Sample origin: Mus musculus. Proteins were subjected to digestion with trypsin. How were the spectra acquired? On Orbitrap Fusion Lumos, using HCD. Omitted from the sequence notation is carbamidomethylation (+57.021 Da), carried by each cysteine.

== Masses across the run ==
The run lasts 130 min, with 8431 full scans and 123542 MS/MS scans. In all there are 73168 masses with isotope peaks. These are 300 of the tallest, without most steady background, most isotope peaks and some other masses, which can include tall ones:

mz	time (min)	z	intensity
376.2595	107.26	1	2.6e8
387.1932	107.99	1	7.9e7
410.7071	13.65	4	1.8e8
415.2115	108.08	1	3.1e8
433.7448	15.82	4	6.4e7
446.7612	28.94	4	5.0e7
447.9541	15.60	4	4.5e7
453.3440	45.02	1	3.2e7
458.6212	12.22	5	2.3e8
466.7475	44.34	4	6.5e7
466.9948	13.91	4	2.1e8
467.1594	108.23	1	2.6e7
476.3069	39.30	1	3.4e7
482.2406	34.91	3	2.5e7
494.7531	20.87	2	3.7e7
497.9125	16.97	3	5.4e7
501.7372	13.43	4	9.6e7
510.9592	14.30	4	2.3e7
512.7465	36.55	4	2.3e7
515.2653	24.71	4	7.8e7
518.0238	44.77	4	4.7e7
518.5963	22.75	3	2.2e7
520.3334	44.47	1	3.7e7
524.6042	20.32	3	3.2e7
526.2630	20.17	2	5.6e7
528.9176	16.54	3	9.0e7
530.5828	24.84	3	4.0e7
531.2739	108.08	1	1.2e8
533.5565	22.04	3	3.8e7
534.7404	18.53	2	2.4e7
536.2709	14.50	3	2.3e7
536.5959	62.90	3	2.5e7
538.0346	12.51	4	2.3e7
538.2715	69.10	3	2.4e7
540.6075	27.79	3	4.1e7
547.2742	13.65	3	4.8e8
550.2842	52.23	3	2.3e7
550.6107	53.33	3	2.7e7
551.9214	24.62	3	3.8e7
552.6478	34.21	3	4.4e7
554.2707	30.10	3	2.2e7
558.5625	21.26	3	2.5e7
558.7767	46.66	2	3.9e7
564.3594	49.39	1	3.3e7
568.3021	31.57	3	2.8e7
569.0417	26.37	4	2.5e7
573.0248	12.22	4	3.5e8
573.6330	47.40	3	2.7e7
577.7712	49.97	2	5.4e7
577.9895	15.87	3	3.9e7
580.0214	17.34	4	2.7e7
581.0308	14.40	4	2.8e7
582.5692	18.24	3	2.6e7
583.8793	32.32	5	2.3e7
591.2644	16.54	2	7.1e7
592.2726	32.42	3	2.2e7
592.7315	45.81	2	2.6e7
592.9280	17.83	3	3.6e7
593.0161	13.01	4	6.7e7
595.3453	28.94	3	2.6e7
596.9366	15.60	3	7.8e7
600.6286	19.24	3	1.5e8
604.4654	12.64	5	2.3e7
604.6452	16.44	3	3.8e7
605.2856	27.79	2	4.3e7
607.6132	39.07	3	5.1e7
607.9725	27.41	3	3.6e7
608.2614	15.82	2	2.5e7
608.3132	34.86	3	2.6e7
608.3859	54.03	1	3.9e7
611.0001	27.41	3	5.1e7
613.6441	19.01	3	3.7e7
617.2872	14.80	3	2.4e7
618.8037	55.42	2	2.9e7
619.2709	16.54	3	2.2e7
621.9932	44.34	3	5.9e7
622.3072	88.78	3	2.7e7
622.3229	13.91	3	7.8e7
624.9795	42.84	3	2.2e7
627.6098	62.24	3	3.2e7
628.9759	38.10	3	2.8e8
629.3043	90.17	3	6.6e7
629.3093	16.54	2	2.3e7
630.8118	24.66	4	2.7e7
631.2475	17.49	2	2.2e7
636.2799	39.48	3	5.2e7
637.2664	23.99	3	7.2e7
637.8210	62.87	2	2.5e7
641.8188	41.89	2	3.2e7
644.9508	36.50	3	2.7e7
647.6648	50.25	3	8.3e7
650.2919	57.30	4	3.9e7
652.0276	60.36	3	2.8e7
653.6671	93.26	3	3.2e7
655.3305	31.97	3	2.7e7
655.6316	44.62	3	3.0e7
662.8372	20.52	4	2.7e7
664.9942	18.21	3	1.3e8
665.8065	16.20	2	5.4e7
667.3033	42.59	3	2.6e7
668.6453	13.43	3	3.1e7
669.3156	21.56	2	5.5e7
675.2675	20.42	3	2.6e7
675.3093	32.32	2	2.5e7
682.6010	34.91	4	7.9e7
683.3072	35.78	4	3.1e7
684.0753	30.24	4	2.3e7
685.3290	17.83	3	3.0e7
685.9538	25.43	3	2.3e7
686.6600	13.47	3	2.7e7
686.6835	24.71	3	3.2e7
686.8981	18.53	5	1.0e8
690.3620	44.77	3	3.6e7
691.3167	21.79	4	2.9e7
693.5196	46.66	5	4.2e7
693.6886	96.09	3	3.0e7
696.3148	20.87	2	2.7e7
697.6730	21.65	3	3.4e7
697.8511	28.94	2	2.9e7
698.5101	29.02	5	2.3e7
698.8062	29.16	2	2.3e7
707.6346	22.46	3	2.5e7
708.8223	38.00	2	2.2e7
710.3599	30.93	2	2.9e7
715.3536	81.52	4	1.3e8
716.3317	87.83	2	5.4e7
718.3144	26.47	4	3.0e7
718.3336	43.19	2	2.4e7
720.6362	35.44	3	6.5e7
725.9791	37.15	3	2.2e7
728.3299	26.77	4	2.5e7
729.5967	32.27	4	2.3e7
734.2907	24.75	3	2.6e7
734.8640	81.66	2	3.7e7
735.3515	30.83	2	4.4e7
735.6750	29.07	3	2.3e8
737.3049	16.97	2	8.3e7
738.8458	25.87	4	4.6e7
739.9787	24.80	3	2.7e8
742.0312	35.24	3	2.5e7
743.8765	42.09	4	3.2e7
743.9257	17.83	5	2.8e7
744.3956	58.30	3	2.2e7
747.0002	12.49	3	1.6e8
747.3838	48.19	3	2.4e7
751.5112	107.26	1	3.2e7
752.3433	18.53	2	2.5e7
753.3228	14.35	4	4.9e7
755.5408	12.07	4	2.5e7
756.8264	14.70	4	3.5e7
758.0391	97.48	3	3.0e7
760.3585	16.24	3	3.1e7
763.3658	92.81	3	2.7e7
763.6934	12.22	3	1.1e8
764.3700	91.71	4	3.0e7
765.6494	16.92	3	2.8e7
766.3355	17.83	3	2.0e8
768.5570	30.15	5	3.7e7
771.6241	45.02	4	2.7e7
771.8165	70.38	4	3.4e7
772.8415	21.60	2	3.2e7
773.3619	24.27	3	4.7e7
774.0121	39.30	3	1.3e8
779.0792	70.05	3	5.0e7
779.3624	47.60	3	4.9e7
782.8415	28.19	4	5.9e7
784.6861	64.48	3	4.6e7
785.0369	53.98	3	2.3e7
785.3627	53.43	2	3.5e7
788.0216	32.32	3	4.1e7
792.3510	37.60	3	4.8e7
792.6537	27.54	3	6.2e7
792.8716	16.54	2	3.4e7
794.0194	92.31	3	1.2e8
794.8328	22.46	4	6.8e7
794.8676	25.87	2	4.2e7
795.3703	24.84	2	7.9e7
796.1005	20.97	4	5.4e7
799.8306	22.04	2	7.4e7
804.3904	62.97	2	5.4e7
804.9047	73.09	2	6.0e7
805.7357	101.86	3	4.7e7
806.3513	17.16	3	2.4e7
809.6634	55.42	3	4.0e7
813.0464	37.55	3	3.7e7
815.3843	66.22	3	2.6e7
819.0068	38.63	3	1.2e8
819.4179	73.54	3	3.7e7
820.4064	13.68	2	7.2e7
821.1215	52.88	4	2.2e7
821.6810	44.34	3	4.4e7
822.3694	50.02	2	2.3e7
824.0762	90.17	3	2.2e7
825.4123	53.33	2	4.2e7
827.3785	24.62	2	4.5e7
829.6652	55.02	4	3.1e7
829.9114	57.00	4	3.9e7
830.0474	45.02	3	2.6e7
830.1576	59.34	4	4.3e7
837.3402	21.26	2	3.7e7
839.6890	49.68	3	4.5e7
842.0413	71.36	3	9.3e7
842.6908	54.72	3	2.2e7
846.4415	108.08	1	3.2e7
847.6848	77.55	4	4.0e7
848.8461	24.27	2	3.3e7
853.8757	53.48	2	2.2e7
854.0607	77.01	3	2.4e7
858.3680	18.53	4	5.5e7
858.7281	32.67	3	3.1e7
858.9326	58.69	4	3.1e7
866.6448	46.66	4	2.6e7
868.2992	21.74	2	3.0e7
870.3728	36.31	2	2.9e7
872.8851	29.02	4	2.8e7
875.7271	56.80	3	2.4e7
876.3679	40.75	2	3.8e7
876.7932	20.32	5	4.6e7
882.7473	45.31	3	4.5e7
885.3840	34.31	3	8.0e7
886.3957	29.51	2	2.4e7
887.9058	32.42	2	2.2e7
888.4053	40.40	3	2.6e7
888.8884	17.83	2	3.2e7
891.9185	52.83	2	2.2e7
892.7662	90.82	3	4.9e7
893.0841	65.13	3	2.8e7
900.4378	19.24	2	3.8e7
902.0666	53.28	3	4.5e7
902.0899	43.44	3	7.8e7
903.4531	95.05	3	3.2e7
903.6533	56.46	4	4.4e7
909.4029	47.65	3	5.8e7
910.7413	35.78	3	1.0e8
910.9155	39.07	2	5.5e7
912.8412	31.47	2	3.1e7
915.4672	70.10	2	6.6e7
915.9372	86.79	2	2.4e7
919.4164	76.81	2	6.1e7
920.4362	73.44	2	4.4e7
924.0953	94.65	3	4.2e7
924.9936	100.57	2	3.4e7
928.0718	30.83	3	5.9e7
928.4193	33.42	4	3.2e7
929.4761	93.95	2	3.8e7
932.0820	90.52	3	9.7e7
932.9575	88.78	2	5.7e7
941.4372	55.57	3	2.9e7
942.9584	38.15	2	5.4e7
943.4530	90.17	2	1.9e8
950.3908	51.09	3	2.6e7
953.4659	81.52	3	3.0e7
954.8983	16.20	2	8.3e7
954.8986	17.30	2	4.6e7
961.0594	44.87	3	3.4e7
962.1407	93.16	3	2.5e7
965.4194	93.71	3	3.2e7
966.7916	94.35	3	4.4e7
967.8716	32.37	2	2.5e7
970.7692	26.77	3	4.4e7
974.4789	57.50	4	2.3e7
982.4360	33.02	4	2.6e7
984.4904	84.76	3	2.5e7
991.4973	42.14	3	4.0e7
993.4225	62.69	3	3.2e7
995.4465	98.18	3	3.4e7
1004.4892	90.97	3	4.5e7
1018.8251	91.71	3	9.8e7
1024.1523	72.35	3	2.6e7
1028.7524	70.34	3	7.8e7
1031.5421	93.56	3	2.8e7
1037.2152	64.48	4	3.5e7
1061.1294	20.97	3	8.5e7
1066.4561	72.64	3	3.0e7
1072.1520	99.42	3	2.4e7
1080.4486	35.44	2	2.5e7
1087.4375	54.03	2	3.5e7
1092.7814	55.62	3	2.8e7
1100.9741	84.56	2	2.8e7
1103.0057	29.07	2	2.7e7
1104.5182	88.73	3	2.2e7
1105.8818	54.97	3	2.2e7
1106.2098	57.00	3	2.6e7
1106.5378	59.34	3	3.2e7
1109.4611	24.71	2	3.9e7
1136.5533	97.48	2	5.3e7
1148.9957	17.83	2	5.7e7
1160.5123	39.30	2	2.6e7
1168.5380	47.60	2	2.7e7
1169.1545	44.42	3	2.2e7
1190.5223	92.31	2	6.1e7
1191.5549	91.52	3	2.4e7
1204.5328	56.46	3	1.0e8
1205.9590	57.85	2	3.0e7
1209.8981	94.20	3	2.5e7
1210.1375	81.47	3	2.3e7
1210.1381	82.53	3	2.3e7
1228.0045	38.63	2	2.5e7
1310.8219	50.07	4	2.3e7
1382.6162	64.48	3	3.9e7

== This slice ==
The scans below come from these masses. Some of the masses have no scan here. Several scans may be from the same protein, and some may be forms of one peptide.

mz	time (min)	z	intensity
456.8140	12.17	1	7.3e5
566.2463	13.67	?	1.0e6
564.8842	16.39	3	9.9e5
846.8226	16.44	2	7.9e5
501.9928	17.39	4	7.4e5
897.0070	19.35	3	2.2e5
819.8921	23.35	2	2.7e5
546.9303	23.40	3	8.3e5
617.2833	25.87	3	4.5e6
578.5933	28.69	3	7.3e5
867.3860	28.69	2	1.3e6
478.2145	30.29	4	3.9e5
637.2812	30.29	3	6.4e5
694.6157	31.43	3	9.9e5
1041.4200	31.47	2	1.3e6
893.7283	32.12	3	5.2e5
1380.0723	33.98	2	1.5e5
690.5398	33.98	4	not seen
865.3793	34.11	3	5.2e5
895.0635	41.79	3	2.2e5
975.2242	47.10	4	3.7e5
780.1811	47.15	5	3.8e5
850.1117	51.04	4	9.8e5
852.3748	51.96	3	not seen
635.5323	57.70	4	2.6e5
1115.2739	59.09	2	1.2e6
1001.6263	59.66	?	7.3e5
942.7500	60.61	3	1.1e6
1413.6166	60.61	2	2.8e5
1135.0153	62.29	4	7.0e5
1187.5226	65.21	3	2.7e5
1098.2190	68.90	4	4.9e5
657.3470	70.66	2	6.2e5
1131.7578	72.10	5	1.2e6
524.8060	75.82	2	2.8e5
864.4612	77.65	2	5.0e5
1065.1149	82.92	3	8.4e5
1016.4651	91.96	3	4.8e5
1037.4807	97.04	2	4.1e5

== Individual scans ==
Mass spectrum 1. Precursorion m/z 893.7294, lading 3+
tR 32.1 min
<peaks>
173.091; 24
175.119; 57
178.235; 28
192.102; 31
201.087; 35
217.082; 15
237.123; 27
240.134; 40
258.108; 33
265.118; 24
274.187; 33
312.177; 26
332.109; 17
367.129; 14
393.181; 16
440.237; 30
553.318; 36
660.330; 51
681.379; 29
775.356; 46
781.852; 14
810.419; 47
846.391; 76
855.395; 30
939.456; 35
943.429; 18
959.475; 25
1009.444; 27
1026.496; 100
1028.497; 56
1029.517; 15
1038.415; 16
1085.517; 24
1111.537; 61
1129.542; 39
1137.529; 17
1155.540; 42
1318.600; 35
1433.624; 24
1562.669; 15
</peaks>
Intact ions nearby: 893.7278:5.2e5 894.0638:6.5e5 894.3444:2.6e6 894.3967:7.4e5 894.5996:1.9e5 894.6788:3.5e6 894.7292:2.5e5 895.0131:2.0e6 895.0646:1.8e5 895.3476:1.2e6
Rank 1: AEGYEKTDDVSEKTS(+79.97)LADQEEVR
Conf.: good
Other contenders: none
Peak labels:
a2	173.091
y1	175.119
b2	201.087
b3	258.108
y2	274.187
internal TDD	332.109
y5	660.330
y6	775.356
y7	846.391
y8	959.475
y9-98	1028.497
y10-98	1129.542

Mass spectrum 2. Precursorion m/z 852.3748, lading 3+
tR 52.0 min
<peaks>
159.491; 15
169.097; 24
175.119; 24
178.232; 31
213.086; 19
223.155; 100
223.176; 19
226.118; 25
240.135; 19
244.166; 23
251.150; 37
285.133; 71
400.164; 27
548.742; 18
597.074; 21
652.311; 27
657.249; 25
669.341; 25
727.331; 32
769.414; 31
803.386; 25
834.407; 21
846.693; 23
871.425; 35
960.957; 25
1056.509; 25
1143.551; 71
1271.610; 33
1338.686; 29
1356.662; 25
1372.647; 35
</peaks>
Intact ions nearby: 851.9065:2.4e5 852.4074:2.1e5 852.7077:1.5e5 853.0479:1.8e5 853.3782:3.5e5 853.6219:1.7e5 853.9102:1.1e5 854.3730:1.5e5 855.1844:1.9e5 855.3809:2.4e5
Rank 1: FHDTSS(+79.97)PLM(+15.99)ATQSSAETHWAVR
Conf.: fair
Other contenders: FHDTS(+79.97)SPLM(+15.99)ATQSSAETHWAVR - speculative; FHDT(+79.97)SSPLM(+15.99)ATQSSAETHWAVR - speculative
Peak labels for the first candidate:
y1	175.119
b2	285.133
b3	400.164
y6	769.414
parent-17(3+)	846.693
y9	1056.509
y10	1143.551
y11	1271.610
y12	1372.647

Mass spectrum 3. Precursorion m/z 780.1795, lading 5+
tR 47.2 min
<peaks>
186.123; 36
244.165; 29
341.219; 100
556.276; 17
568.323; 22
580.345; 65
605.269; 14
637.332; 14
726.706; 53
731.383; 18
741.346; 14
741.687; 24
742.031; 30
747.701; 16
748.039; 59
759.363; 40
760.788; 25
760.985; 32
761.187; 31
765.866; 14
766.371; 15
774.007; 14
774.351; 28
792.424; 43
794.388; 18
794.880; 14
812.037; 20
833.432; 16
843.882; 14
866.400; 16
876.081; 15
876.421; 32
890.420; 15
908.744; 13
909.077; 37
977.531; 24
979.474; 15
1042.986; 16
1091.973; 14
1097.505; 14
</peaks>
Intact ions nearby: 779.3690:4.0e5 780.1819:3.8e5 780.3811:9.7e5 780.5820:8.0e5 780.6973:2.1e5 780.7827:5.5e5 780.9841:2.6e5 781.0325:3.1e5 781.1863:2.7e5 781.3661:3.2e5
Rank 1: LSRGS(+79.97)IDREDGSFQGPTGNQHIYQPVGKPDPAAPPK
Conf.: tentative
Other contenders: LS(+79.97)RGSIDREDGSFQGPTGNQHIYQPVGKPDPAAPPK - tentative
Peak labels for the first candidate:
y2	244.165
y3	341.219
b10-98(2+)	556.276
y6	580.345
b10(2+)	605.269
b14-98(2+)	765.866
b14-98(2+)+i	766.371
b21(3+)	774.007
y8	792.424
b24(3+)	908.744
b24(3+)+i	909.077
b20-98(2+)	1042.986
b20(2+)	1091.973

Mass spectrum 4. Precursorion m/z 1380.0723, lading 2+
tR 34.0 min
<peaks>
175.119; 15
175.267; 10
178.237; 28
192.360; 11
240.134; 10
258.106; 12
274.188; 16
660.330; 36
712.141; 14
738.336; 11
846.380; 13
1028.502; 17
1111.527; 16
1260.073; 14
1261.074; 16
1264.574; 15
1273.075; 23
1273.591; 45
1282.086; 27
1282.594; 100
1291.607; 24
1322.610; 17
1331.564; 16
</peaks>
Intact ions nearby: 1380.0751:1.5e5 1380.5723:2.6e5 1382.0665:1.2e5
Rank 1: AEGYEKTDDVS(+79.97)EKTS(+79.97)LADQEEVR
Conf.: speculative
Other contenders: AEGYEKT(+79.97)DDVSEKTS(+79.97)LADQEEVR - speculative; AEGYEKTDDVSEKT(+79.97)S(+79.97)LADQEEVR - speculative; AEGY(+79.97)EKTDDVSEKTS(+79.97)LADQEEVR - speculative
Peak labels for the first candidate:
y1	175.119
b3	258.106
y2	274.188
y5	660.330
y7	846.380
y9-98	1028.502

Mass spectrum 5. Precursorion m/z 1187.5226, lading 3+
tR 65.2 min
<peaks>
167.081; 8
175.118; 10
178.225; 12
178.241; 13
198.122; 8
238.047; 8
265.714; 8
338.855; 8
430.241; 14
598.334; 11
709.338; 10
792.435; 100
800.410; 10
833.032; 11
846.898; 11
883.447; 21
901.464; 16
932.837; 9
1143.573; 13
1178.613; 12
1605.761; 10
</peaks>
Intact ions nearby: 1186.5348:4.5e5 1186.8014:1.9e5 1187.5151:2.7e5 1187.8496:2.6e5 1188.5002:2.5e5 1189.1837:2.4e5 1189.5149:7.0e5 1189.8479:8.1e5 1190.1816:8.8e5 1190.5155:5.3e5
Rank 1: KGTTPSDLTPDDS(+79.97)PLQS(+79.97)FPAS(+79.97)PTSTPPPAPASR
Conf.: tentative
Other contenders: none
Peak labels:
y1	175.118
y4	430.241
y6	598.334
y8	792.435
b8	800.410
b9-18	883.447
b9	901.464
y12	1178.613

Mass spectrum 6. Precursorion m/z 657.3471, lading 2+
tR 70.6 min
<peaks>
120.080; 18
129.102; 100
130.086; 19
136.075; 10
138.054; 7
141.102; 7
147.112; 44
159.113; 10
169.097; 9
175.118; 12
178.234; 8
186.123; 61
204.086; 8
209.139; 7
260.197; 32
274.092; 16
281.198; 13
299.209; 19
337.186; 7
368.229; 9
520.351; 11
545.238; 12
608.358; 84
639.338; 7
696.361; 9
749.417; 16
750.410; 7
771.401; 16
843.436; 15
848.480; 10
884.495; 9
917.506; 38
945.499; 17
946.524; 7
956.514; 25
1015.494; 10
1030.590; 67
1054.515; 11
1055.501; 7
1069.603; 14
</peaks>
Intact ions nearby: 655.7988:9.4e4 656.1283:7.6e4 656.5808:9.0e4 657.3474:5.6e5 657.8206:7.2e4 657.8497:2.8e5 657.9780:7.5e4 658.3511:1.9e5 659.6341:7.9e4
Rank 1: GKIS(+79.97)VNDFIIK
Conf.: firm
Other contenders: none
Peak labels:
F immonium	120.080
y1-18	129.102
y1-17	130.086
y1	147.112
b2-17	169.097
b2	186.123
y2	260.197
b3-18	281.198
b3	299.209
b4-98	368.229
y4	520.351
parent-98(2+)	608.358
b7-98	696.361
y6	749.417
b8-98	843.436
y7	848.480
y8-98	917.506
b9-98	956.514
y8	1015.494
y9-98	1030.590
b9	1054.515
b10-98	1069.603

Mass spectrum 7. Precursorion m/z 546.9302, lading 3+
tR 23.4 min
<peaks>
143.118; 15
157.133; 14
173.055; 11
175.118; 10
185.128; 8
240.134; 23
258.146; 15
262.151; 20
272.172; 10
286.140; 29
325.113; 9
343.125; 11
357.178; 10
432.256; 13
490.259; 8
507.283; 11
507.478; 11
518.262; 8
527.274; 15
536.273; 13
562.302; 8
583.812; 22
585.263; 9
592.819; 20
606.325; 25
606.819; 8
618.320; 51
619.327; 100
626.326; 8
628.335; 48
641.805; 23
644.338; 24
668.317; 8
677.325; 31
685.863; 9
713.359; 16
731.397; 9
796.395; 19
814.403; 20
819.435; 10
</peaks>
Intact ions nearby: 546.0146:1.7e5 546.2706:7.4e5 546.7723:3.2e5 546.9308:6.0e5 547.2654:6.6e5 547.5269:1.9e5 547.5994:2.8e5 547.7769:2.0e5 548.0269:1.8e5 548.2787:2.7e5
Rank 1: DGLALEKTS(+79.97)PDREK
Conf.: firm
Other contenders: none
Peak labels:
internal LA-28	157.133
b2	173.055
internal LA	185.128
a3	258.146
b3	286.140
b4	357.178
y3	432.256
y9-98(2+)	536.273
y9(2+)	585.263
y10-98(2+)	592.819
y5-18	626.326
y11-98(2+)	628.335
y10(2+)	641.805
y5	644.338
y11-18(2+)	668.317
y11(2+)	677.325
y6-98	713.359
y7-98	814.403

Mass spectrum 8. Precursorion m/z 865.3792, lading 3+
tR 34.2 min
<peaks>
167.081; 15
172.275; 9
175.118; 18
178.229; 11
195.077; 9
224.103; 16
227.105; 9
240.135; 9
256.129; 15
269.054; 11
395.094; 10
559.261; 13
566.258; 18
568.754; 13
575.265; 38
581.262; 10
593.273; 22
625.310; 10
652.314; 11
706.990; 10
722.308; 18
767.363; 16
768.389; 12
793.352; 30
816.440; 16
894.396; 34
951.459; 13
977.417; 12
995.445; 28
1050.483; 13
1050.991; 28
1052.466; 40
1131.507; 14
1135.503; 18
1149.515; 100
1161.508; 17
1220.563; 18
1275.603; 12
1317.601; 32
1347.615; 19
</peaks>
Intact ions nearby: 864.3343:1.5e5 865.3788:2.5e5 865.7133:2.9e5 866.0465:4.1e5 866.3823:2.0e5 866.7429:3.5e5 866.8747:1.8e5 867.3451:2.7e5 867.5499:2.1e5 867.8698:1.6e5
Rank 1: TS(+79.97)PEPQRENASPAPGTTAEEAMSR
Conf.: good
Other contenders: T(+79.97)SPEPQRENASPAPGTTAEEAMSR - speculative
Peak labels for the first candidate:
y1	175.118
y4-17(2+)	224.103
internal ASP	256.129
b2	269.054
y11-18(2+)	566.258
y11(2+)	575.265
y5	593.273
y6	722.308
y7	793.352
y8	894.396
y9-18	977.417
y9	995.445
y20(2+)	1050.483
y20(2+)+i	1050.991
y10	1052.466
y11-18	1131.507
y11	1149.515
b23-98(2+)	1161.508
y12	1220.563
y13	1317.601
b13-98	1347.615

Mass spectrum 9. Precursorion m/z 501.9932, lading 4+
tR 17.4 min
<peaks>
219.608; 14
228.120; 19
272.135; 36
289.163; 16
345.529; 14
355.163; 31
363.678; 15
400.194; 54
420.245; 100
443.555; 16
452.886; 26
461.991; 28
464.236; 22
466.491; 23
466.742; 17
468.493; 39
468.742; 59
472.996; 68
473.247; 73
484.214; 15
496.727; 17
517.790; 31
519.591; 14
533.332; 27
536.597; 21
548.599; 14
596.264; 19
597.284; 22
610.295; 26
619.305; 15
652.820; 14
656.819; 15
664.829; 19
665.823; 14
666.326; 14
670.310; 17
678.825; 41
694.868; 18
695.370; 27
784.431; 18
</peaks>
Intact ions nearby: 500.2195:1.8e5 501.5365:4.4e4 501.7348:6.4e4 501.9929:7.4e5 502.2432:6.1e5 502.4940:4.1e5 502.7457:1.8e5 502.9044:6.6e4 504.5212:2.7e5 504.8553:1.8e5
Rank 1: RDQTTS(+79.97)TTHINHISSVK
Conf.: speculative
Other contenders: RDQTT(+79.97)STTHINHISSVK - speculative; RDQT(+79.97)TSTTHINHISSVK - speculative; RDQTTST(+79.97)THINHISSVK - speculative
Peak labels for the first candidate:
b2	272.135
y9(3+)	345.529
b3	400.194
y4	420.245
b4-17	484.214
y9(2+)	517.790
y5	533.332
b11-98(2+)	619.305
y7	784.431

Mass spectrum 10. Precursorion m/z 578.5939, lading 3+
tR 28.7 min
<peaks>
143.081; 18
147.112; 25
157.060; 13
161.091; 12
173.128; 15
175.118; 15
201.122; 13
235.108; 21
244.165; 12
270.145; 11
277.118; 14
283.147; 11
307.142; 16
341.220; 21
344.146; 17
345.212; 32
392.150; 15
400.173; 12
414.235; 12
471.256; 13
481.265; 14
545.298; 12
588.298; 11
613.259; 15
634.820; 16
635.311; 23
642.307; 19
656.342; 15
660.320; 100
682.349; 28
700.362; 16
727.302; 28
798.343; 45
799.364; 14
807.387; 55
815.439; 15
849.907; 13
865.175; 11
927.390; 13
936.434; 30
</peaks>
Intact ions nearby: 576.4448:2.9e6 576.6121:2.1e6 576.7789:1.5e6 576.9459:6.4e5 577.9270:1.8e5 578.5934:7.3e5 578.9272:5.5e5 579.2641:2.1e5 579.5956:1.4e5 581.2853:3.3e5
Rank 1: KSTVEDFEANTS(+79.97)PTK
Conf.: good
Other contenders: none
Peak labels:
y1	147.112
internal TV-28	173.128
internal TV	201.122
internal FE	277.118
internal VED	344.146
y3	345.212
y4-98	414.235
b5	545.298
y5	613.259
b6-18	642.307
b6	660.320
y7-98	700.362
y6	727.302
y7	798.343
b7	807.387
y8	927.390
b8	936.434

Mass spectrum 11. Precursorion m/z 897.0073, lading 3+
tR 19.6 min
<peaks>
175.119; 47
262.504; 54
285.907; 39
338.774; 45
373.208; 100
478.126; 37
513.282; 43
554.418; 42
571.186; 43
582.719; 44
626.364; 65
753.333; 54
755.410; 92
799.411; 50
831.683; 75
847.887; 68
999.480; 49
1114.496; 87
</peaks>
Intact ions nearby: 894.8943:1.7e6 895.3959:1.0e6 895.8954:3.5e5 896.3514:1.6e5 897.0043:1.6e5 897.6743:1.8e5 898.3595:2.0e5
Rank 1: RPSTAIEEDDEDS(+79.97)PSECHT(+79.97)PEK
Conf.: fair
Other contenders: RPSTAIEEDDEDSPS(+79.97)ECHT(+79.97)PEK - speculative
Peak labels for the first candidate:
y3	373.208
b5	513.282
y9(2+)	582.719
b6	626.364
y6-98	753.333
b7	755.410
b9	999.480
b10	1114.496

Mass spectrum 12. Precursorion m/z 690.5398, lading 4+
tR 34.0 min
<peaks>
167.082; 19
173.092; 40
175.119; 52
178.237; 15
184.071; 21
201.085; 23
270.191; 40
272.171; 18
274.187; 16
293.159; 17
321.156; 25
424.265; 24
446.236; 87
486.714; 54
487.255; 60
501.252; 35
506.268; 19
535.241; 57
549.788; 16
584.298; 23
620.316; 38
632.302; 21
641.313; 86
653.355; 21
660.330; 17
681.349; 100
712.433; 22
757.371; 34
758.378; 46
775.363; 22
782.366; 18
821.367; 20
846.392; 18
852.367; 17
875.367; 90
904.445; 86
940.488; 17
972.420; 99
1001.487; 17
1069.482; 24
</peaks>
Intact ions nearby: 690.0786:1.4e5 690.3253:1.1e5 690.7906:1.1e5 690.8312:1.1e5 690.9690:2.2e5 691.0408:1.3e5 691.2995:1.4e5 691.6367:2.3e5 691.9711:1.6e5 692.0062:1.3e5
Rank 1: AEGYEKTDDVS(+79.97)EKTS(+79.97)LADQEEVR
Conf.: speculative
Other contenders: AEGYEKT(+79.97)DDVS(+79.97)EKTSLADQEEVR - speculative; AEGYEKT(+79.97)DDVSEKTS(+79.97)LADQEEVR - speculative; AEGYEKTDDVS(+79.97)EKT(+79.97)SLADQEEVR - speculative
Peak labels for the first candidate:
a2	173.092
y1	175.119
b2	201.085
y2	274.187
y5	660.330
y6	775.363
y7	846.392

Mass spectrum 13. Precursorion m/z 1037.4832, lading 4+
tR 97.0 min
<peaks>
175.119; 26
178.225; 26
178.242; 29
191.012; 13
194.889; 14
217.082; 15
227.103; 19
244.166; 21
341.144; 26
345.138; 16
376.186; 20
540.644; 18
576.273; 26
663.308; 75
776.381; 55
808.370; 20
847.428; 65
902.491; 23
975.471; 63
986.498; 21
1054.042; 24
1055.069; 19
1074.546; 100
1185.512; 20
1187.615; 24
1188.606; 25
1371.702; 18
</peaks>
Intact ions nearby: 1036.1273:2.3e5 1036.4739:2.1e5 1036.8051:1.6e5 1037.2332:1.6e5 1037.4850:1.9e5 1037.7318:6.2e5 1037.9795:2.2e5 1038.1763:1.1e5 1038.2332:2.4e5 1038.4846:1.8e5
Rank 1: AASEQQADASGGDS(+79.97)PKDESKPPYSYAQLIVQAISSAQDR isolated at M+1
Conf.: speculative
Other contenders: AAS(+79.97)EQQADASGGDSPKDESKPPYSYAQLIVQAISSAQDR isolated at M+1 - speculative; AASEQQADAS(+79.97)GGDSPKDESKPPYSYAQLIVQAISSAQDR isolated at M+1 - speculative; AASEQQADASGGDSPKDES(+79.97)KPPYSYAQLIVQAISSAQDR isolated at M+1 - speculative
Peak labels for the first candidate:
y1	175.119
internal SE	217.082
b4-18	341.144
internal SEQ	345.138
y5	576.273
y6	663.308
y7	776.381
y8	847.428
y9	975.471
y19(2+)	1054.042
y10	1074.546
y11	1187.615

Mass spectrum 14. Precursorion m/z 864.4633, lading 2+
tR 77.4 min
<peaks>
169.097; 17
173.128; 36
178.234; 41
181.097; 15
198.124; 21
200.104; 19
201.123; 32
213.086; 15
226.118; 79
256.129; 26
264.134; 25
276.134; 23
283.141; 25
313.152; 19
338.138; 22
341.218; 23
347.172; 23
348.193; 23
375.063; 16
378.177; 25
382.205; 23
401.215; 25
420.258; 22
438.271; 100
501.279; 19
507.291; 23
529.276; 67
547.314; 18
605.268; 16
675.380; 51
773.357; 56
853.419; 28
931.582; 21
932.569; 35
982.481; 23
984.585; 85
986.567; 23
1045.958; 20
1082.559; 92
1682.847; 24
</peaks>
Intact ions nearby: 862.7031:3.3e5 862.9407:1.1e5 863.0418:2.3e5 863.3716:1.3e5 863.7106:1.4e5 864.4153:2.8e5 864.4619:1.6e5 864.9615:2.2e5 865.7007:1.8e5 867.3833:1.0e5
Rank 1: TVFAGAVPVLPAS(+79.97)PPPK
Conf.: good
Other contenders: none
Peak labels:
internal PA	169.097
a2	173.128
internal AGA	200.104
b2	201.123
internal FAG	276.134
y3	341.218
internal FAGA	347.172
b3	348.193
b4-18	401.215
y4-18	420.258
y4	438.271
y5-98	507.291
b6-18	529.276
y5	605.268
y7-98	675.380
y7	773.357
y10-98	984.585
y10	1082.559

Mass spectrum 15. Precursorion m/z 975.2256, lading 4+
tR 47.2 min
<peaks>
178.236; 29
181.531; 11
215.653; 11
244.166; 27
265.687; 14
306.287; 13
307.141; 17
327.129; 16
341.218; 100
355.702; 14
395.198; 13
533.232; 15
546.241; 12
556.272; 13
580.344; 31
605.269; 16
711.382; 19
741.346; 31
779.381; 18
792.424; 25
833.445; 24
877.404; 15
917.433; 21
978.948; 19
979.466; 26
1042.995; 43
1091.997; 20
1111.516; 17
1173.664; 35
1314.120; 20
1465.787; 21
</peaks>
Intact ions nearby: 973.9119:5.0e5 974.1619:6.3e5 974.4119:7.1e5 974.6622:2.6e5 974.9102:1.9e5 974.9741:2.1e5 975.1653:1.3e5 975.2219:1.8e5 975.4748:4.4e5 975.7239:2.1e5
Rank 1: LSRGS(+79.97)IDREDGSFQGPTGNQHIYQPVGKPDPAAPPK isolated at M+1
Conf.: tentative
Other contenders: LS(+79.97)RGSIDREDGSFQGPTGNQHIYQPVGKPDPAAPPK isolated at M+1 - tentative
Peak labels for the first candidate:
y2	244.166
y3	341.218
b10-98(2+)	556.272
y6	580.344
b10(2+)	605.269
b7-98	711.382
y8	792.424
b19-98(2+)	978.948
b20-98(2+)	1042.995
b20(2+)	1091.997
b21-98(2+)	1111.516
y12	1173.664

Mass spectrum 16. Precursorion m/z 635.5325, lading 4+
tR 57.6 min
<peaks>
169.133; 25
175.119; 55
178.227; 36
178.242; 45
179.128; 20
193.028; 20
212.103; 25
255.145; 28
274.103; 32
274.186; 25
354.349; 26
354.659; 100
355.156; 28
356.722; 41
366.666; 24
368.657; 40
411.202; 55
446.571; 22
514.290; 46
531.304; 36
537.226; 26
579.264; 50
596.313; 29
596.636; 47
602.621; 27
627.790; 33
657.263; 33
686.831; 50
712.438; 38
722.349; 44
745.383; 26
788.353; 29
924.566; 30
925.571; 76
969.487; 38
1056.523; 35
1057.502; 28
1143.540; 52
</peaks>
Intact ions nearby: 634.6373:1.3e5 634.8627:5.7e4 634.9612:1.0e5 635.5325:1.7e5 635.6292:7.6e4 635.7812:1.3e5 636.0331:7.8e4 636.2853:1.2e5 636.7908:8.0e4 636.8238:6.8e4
Rank 1: FHDTSS(+79.97)PLMATQSSAETHWAVR
Conf.: fair
Other contenders: FHDTS(+79.97)SPLMATQSSAETHWAVR - speculative; FHDT(+79.97)SSPLMATQSSAETHWAVR - speculative
Peak labels for the first candidate:
y1	175.119
y2	274.186
y4	531.304
y11-17(2+)	627.790
b6-98	657.263
y12(2+)	686.831
y13(2+)	722.349
y8	969.487
y9	1056.523
y10	1143.540

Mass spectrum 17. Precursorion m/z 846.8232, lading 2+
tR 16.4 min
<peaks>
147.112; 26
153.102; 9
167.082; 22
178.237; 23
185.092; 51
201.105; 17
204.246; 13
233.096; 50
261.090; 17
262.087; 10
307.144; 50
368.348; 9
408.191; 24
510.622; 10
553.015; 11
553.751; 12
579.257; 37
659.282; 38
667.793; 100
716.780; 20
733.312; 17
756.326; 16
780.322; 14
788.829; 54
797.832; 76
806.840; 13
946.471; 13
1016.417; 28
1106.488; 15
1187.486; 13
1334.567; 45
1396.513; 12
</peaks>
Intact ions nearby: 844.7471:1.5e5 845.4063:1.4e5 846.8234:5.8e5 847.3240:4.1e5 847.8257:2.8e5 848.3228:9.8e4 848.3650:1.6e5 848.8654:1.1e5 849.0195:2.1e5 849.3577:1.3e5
Rank 1: EMPMCRQT(+79.97)GNTCK
Conf.: firm
Other contenders: none
Peak labels:
y1	147.112
a2	233.096
b2	261.090
internal TC	262.087
y2	307.144
y3	408.191
y9-98(2+)	553.751
y5	579.257
y11-98(2+)	667.793
y11(2+)	716.780
y12-98(2+)	733.312
parent-98(2+)	797.832
b8-98	1016.417
y9-98	1106.488
b10-98	1187.486
y11-98	1334.567

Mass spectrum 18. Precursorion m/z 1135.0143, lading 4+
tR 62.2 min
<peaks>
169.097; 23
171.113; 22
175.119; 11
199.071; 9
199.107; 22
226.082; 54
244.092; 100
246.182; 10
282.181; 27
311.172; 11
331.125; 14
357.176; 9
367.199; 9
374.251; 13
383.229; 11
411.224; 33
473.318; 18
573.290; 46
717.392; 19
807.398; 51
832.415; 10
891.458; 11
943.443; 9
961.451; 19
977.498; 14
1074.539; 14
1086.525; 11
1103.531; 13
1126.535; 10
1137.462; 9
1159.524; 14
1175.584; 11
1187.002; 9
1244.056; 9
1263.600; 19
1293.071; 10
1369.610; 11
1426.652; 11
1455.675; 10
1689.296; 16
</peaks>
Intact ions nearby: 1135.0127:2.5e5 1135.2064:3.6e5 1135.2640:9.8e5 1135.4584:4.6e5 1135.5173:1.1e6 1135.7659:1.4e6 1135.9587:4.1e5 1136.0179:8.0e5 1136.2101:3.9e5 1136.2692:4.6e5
Rank 1: ENIPT(+79.97)PALEPQTTVIHNPDGNKESTES(+79.97)SNTTIEDEDVKAR
Conf.: speculative
Other contenders: ENIPT(+79.97)PALEPQTTVIHNPDGNKESTESS(+79.97)NTTIEDEDVKAR - speculative; ENIPT(+79.97)PALEPQTTVIHNPDGNKES(+79.97)TESSNTTIEDEDVKAR - speculative; ENIPT(+79.97)PALEPQTTVIHNPDGNKEST(+79.97)ESSNTTIEDEDVKAR - speculative
Peak labels for the first candidate:
internal PA	169.097
y1	175.119
b2-18	226.082
b2	244.092
internal PAL	282.181
b3	357.176
y3	374.251
internal PALE	411.224
y4	473.318
y6	717.392
y7	832.415
y8-18	943.443
y8	961.451
y9	1074.539
y10	1175.584
y21-17(2+)	1187.002

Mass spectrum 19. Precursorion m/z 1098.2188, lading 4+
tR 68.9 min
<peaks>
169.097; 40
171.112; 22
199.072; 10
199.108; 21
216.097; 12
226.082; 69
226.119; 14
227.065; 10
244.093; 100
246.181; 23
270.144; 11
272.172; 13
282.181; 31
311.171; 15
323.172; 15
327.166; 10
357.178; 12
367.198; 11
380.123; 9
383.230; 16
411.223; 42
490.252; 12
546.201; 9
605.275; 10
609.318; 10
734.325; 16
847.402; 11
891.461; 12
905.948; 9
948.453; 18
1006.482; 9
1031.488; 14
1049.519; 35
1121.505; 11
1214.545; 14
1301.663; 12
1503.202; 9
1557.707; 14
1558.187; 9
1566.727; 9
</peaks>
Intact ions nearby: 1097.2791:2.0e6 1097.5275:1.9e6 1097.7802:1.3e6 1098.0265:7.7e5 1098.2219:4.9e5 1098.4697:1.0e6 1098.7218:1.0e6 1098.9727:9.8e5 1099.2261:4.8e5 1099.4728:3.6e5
Rank 1: no peptide assigned

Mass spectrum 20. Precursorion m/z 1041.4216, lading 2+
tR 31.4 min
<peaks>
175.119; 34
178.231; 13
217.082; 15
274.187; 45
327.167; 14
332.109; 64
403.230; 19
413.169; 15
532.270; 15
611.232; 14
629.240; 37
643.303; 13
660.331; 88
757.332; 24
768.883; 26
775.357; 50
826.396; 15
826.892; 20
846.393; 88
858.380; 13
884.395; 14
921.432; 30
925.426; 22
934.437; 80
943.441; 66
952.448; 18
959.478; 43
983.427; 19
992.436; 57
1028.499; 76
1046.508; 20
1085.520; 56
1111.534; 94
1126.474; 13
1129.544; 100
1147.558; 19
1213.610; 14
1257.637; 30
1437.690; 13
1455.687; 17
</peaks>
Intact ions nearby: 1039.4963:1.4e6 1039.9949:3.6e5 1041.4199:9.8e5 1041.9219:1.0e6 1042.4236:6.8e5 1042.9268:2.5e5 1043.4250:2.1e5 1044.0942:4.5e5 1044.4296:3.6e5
Against scan 1, the neutral mass is about 597.34 Da lighter. Recurring here: that scan's y1, y2, y5, y6, y7 and y8.
Rank 1: TDDVS(+79.97)EKTS(+79.97)LADQEEVR
Conf.: firm
Other contenders: none
Peak labels:
y1	175.119
b2	217.082
y2	274.187
b3	332.109
y3	403.230
b4-18	413.169
y4	532.270
b6-98	629.240
y5-17	643.303
y5	660.331
b7-98	757.332
y6	775.357
y7	846.393
b8-98	858.380
y15-98(2+)	884.395
y8	959.478
parent-98(2+)	992.436
y9-98	1028.499
y9	1126.474
y10-98	1129.544
y11-98	1257.637

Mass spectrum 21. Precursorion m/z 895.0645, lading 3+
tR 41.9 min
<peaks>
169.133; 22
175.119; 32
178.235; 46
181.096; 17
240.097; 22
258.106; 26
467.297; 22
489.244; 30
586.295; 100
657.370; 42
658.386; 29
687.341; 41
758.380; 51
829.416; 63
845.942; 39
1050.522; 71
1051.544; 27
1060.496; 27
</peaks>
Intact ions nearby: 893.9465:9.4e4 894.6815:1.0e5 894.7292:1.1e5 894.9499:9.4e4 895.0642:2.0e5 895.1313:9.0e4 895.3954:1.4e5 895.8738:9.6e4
Rank 1: TSSVVEEHFQGSAS(+79.97)PTEAATPAAGDR isolated at M+1
Conf.: speculative
Other contenders: TSS(+79.97)VVEEHFQGSASPTEAATPAAGDR isolated at M+1 - speculative; TS(+79.97)SVVEEHFQGSASPTEAATPAAGDR isolated at M+1 - speculative; TSSVVEEHFQGS(+79.97)ASPTEAATPAAGDR isolated at M+1 - speculative
Peak labels for the first candidate:
y1	175.119
b3-18	258.106
y5	489.244
y6	586.295
y7	687.341
y8	758.380
y9	829.416

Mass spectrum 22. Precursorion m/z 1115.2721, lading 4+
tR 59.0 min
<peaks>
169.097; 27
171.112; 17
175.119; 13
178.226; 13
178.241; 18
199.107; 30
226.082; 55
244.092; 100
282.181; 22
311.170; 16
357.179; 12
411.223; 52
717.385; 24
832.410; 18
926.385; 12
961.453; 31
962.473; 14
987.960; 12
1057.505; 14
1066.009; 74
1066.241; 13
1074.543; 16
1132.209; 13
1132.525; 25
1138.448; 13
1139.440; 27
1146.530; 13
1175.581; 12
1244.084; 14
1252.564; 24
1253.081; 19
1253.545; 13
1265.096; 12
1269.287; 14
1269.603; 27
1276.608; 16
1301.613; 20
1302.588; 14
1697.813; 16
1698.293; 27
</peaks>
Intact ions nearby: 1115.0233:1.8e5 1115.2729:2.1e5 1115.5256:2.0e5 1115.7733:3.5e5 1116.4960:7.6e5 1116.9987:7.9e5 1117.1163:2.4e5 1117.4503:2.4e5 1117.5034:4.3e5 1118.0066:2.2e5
Rank 1: ENIPTPALEPQTTVIHNPDGNKESTES(+79.97)SNTTIEDEDVKAR isolated at M+1
Conf.: speculative
Other contenders: ENIPTPALEPQTTVIHNPDGNKES(+79.97)TESSNTTIEDEDVKAR isolated at M+1 - speculative; ENIPTPALEPQTTVIHNPDGNKESTESS(+79.97)NTTIEDEDVKAR isolated at M+1 - speculative; ENIPTPALEPQTTVIHNPDGNKEST(+79.97)ESSNTTIEDEDVKAR isolated at M+1 - speculative
Peak labels for the first candidate:
internal PA	169.097
internal PT-28	171.112
y1	175.119
internal PT	199.107
b2-18	226.082
b2	244.092
internal PAL	282.181
b3	357.179
internal PALE	411.223
y6	717.385
y7	832.410
y8	961.453
y9-17	1057.505
y9	1074.543
y30(3+)	1132.525
y21-98(2+)	1146.530
y10	1175.581
y23-98(2+)	1252.564
y35(3+)	1301.613
y31-98(2+)	1697.813
y30(2+)	1698.293

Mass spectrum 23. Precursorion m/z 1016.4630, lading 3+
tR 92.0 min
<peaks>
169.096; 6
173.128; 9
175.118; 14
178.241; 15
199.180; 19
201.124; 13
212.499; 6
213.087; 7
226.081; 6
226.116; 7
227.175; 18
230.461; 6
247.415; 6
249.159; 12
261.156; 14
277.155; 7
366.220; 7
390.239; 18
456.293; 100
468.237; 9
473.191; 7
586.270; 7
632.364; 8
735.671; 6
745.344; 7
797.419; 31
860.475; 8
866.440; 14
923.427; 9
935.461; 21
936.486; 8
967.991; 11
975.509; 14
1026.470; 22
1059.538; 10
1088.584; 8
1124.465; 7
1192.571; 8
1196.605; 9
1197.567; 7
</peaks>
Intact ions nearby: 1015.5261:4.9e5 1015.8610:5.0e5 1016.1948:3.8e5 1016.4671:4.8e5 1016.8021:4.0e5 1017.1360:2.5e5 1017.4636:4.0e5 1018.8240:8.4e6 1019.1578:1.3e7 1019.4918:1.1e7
Rank 1: ILYLEDLDLSSSESGTTVCS(+79.97)PEDPALR
Conf.: good
Other contenders: none
Peak labels:
internal PA	169.096
internal LS-28	173.128
y1	175.118
a2	199.180
internal LS	201.124
internal DP	213.087
b2	227.175
y5-18(2+)	277.155
b3	390.239
y4	456.293
internal EDLD	473.191
b5	632.364
y7	797.419
b7	860.475
y8-98	866.440
b8	975.509
y9-98	1026.470
b9	1088.584

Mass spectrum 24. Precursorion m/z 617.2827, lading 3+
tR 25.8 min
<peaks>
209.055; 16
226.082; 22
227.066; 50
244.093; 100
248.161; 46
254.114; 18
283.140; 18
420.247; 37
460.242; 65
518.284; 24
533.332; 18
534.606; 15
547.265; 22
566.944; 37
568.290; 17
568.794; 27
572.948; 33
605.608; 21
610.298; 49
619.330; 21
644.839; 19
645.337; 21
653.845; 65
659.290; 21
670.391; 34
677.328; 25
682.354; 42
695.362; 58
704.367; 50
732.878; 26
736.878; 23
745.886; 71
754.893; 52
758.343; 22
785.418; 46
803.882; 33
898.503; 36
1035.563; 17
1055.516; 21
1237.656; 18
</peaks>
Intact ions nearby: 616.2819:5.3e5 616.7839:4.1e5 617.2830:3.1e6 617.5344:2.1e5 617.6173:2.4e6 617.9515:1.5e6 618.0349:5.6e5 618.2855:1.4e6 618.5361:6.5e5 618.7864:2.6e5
Rank 1: DQTTST(+79.97)THIN(+0.98)HISSVK
Conf.: fair
Other contenders: none
Peak labels:
b2-18	226.082
b2-17	227.066
b2	244.093
y4	420.247
y9(2+)	518.284
y5	533.332
y12-98(2+)	653.845
y6	670.391
y13-98(2+)	704.367
y14-98(2+)	754.893
y7	785.418
y14(2+)	803.882
y8	898.503
y9	1035.563

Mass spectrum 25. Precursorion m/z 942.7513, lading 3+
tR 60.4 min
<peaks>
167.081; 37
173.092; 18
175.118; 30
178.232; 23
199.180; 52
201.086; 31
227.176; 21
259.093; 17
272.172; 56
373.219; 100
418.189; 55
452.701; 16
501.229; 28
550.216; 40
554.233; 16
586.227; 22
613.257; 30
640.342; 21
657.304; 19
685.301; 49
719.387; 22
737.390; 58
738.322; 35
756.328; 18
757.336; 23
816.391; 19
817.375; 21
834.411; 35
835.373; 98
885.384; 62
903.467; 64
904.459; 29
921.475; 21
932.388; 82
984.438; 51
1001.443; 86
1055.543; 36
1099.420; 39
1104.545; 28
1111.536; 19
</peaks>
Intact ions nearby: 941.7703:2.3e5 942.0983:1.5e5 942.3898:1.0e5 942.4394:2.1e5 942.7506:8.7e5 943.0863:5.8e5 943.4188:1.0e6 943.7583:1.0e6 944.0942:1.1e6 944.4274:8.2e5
Rank 1: LLPSSGPCVAEVSTAEEPS(+79.97)PPST(+79.97)PTR
Conf.: good
Other contenders: LLPSSGPCVAEVSTAEEPS(+79.97)PPS(+79.97)TPTR - speculative
Peak labels for the first candidate:
internal TA	173.092
y1	175.118
a2	199.180
internal AE	201.086
b2	227.176
internal EE	259.093
y3	373.219
y7(2+)	418.189
y8-98(2+)	452.701
y9-98(2+)	501.229
y9(2+)	550.216
y4	554.233
internal PSSGPC	586.227
y6-98	640.342
y7-98	737.390
y6	738.322
y7	835.373
y9-98	1001.443
y9	1099.420
b11	1111.536

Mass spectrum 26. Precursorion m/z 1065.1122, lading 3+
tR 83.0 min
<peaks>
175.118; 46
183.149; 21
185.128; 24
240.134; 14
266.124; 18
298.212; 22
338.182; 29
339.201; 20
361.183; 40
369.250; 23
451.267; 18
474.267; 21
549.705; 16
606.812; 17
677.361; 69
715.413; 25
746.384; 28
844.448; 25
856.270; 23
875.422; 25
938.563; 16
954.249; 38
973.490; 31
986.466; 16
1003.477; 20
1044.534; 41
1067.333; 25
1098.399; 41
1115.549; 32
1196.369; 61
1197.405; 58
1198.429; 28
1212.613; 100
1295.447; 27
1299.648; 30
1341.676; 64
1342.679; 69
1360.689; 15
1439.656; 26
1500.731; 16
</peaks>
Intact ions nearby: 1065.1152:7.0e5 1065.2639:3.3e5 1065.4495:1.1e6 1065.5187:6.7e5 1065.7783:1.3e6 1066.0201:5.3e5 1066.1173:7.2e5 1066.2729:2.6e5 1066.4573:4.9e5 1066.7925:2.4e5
Rank 1: HQMS(+79.97)CDDIEVLSTGTPLQQES(+79.97)PELYR
Conf.: firm
Other contenders: none
Peak labels:
y1	175.118
b2	266.124
y2	338.182
internal PLQ	339.201
y3	451.267
b9-98(2+)	549.705
y5	677.361
y6-98	746.384
b7-98	856.270
y7-98	875.422
b7	954.249
y8-98	1003.477
b8	1067.333
b9-98	1098.399
b9	1196.369
b10	1295.447
y11-98	1341.676
y11-98+i	1342.679
y11	1439.656

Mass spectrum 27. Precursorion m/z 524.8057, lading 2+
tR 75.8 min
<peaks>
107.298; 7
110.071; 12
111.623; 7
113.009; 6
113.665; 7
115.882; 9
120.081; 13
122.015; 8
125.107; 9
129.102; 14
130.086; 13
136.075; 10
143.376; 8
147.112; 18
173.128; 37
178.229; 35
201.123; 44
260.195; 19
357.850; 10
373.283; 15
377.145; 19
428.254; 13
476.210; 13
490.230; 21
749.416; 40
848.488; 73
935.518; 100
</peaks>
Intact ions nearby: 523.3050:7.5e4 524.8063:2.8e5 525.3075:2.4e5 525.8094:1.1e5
Compared with scan 6, this peptide measures about 265.08 Da lighter. The peaks in common include that scan's y1, y2, y6 and y7.
Rank 1: ISVNDFIIK
Conf.: firm
Other contenders: none
Peak labels:
F immonium	120.081
y1-18	129.102
y1-17	130.086
y1	147.112
a2	173.128
b2	201.123
y2	260.195
y3	373.283
internal NDF	377.145
internal VNDF	476.210
internal NDFI	490.230
y6	749.416
y7	848.488
y8	935.518

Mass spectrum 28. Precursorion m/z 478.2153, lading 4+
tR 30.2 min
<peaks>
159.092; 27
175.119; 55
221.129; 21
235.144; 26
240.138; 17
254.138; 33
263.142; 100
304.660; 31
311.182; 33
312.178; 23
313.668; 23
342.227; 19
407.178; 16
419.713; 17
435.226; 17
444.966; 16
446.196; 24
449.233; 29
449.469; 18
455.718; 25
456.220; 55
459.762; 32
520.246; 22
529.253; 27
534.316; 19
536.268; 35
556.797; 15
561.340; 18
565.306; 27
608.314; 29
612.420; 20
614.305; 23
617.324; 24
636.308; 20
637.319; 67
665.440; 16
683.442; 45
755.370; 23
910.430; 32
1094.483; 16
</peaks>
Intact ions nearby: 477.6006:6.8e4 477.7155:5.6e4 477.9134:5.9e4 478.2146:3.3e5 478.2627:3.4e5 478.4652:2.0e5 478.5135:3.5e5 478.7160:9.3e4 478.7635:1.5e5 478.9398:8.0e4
Rank 1: RTES(+79.97)PTTFSWTSHHR
Conf.: good
Other contenders: RT(+79.97)ESPTTFSWTSHHR - speculative
Peak labels for the first candidate:
W immonium	159.092
y1	175.119
y2	312.178
y3	449.233
y7(2+)	455.718
b4-98	456.220
y8-18(2+)	520.246
y8(2+)	529.253
y4	536.268
y5	637.319
b7-98	755.370
y7	910.430

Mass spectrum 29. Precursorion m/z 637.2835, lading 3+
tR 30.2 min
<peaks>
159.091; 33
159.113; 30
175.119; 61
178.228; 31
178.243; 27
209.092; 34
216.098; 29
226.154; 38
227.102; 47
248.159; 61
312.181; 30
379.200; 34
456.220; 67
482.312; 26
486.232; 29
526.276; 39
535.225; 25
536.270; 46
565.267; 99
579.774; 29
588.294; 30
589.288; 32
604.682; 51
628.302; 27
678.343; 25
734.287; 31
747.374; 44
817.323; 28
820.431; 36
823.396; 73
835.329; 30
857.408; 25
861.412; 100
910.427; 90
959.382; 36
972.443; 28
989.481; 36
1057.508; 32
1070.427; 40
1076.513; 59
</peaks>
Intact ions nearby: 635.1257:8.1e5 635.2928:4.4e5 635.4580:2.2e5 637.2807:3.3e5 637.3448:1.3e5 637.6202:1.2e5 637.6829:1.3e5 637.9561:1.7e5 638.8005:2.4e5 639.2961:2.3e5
Same neutral mass as scan 28, at another charge and at about the same time. The peaks in common include scan 28's y1, y2, y4 and y7.
Rank 1: RTES(+79.97)PTTFSWTSHHR
Conf.: good
Other contenders: RT(+79.97)ESPTTFSWTSHHR - speculative
Peak labels for the first candidate:
W immonium	159.091
y1	175.119
y2	312.181
b4-98	456.220
b9-18(2+)	535.225
y4	536.270
y9(2+)	579.774
b6-18	734.287
y6	823.396
b7-18	835.329
y7	910.427
b9-98	989.481
y8	1057.508
b9-17	1070.427

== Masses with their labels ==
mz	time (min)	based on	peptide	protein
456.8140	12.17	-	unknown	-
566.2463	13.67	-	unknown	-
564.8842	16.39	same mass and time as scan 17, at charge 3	EMPMCRQT(+79.97)GNTCK	Syp
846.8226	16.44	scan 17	EMPMCRQT(+79.97)GNTCK	Syp
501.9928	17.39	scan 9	RDQTTS(+79.97)TTHINHISSVK (only a guess)	Fam171b, if the peptide is right
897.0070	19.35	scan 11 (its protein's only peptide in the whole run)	RPSTAIEEDDEDS(+79.97)PSECHT(+79.97)PEK (site uncertain)	Arel1 (rests on one peptide)
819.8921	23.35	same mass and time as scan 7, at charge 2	DGLALEKTS(+79.97)PDREK	Rsrc2
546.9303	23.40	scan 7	DGLALEKTS(+79.97)PDREK	Rsrc2
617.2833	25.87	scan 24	DQTTST(+79.97)THIN(+0.98)HISSVK (uncertain)	Fam171b, if the peptide is right
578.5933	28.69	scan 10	KSTVEDFEANTS(+79.97)PTK	Fam171b
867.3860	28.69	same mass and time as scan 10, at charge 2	KSTVEDFEANTS(+79.97)PTK	Fam171b
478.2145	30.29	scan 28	RTES(+79.97)PTTFSWTSHHR (site uncertain)	Jph3
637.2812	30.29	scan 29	RTES(+79.97)PTTFSWTSHHR (site uncertain)	Jph3
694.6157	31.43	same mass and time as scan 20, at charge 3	TDDVS(+79.97)EKTS(+79.97)LADQEEVR	Atp8a1
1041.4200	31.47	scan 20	TDDVS(+79.97)EKTS(+79.97)LADQEEVR	Atp8a1
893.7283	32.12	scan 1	AEGYEKTDDVSEKTS(+79.97)LADQEEVR	Atp8a1
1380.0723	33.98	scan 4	AEGYEKTDDVS(+79.97)EKTS(+79.97)LADQEEVR (only a guess)	Atp8a1, if the peptide is right
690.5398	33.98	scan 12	AEGYEKTDDVS(+79.97)EKTS(+79.97)LADQEEVR (only a guess)	Atp8a1, if the peptide is right
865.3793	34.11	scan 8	TS(+79.97)PEPQRENASPAPGTTAEEAMSR (site uncertain)	Bag6
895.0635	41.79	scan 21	TSSVVEEHFQGSAS(+79.97)PTEAATPAAGDR isolated at M+1 (only a guess)	Zzef1, if the peptide is right
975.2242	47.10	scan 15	LSRGS(+79.97)IDREDGSFQGPTGNQHIYQPVGKPDPAAPPK isolated at M+1 (only a guess)	Ptk2, if the peptide is right
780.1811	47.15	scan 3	LSRGS(+79.97)IDREDGSFQGPTGNQHIYQPVGKPDPAAPPK (site uncertain)	Ptk2
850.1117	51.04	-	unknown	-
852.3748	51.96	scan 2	FHDTSS(+79.97)PLM(+15.99)ATQSSAETHWAVR (site uncertain)	Eps15l1
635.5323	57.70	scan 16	FHDTSS(+79.97)PLMATQSSAETHWAVR (site uncertain)	Eps15l1
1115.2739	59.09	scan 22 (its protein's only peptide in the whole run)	ENIPTPALEPQTTVIHNPDGNKESTES(+79.97)SNTTIEDEDVKAR isolated at M+1 (only a guess)	Camk2d, if the peptide is right (rests on one peptide)
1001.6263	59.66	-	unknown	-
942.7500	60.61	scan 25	LLPSSGPCVAEVSTAEEPS(+79.97)PPST(+79.97)PTR (site uncertain)	Zzef1
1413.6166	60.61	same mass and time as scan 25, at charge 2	LLPSSGPCVAEVSTAEEPS(+79.97)PPST(+79.97)PTR (site uncertain)	Zzef1
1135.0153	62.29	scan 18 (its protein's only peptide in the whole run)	ENIPT(+79.97)PALEPQTTVIHNPDGNKESTES(+79.97)SNTTIEDEDVKAR (only a guess)	Camk2d, if the peptide is right (rests on one peptide)
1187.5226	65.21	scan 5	KGTTPSDLTPDDS(+79.97)PLQS(+79.97)FPAS(+79.97)PTSTPPPAPASR (only a guess)	Jph3, if the peptide is right
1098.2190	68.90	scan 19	unknown	-
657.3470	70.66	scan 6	GKIS(+79.97)VNDFIIK	Dlat
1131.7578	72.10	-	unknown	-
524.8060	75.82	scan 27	ISVNDFIIK	Dlat
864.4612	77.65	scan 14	TVFAGAVPVLPAS(+79.97)PPPK	Eps15l1
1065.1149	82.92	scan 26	HQMS(+79.97)CDDIEVLSTGTPLQQES(+79.97)PELYR	Jph3
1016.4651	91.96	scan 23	ILYLEDLDLSSSESGTTVCS(+79.97)PEDPALR	Fam171b
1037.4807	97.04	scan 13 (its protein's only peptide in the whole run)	AASEQQADASGGDS(+79.97)PKDESKPPYSYAQLIVQAISSAQDR isolated at M+1 (only a guess)	Foxk1, if the peptide is right (rests on one peptide)

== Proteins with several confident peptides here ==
- Scans 1 and 20: 2 peptides of Phospholipid-transporting ATPase IA (Atp8a1, P70704). These scans cover residues 15-37 of its 1164 residues. Scans 4 and 12 may belong here too.
- Scans 2, 14 and 16: 2 peptides of Epidermal growth factor receptor substrate 15-like 1 (Eps15l1, Q60902). These scans cover residues 103-124 and 217-233 of its 907 residues.
- Scans 6 and 27: 2 peptides of Dihydrolipoyllysine-residue acetyltransferase component of pyruvate dehydrogenase complex, mitochondrial (Dlat, Q8BMF4). These scans cover residues 467-477 of its 642 residues.
- Scans 10 and 23: 2 peptides of Protein FAM171B (Fam171b, Q14CH0). These scans cover residues 733-759 and 781-795 of its 825 residues. Scans 9 and 24 may belong here too.
- Scans 26, 28 and 29: 2 peptides of Junctophilin-3 (Jph3, Q9ET77). These scans cover residues 437-462 and 575-589 of its 744 residues. Scan 5 may belong here too.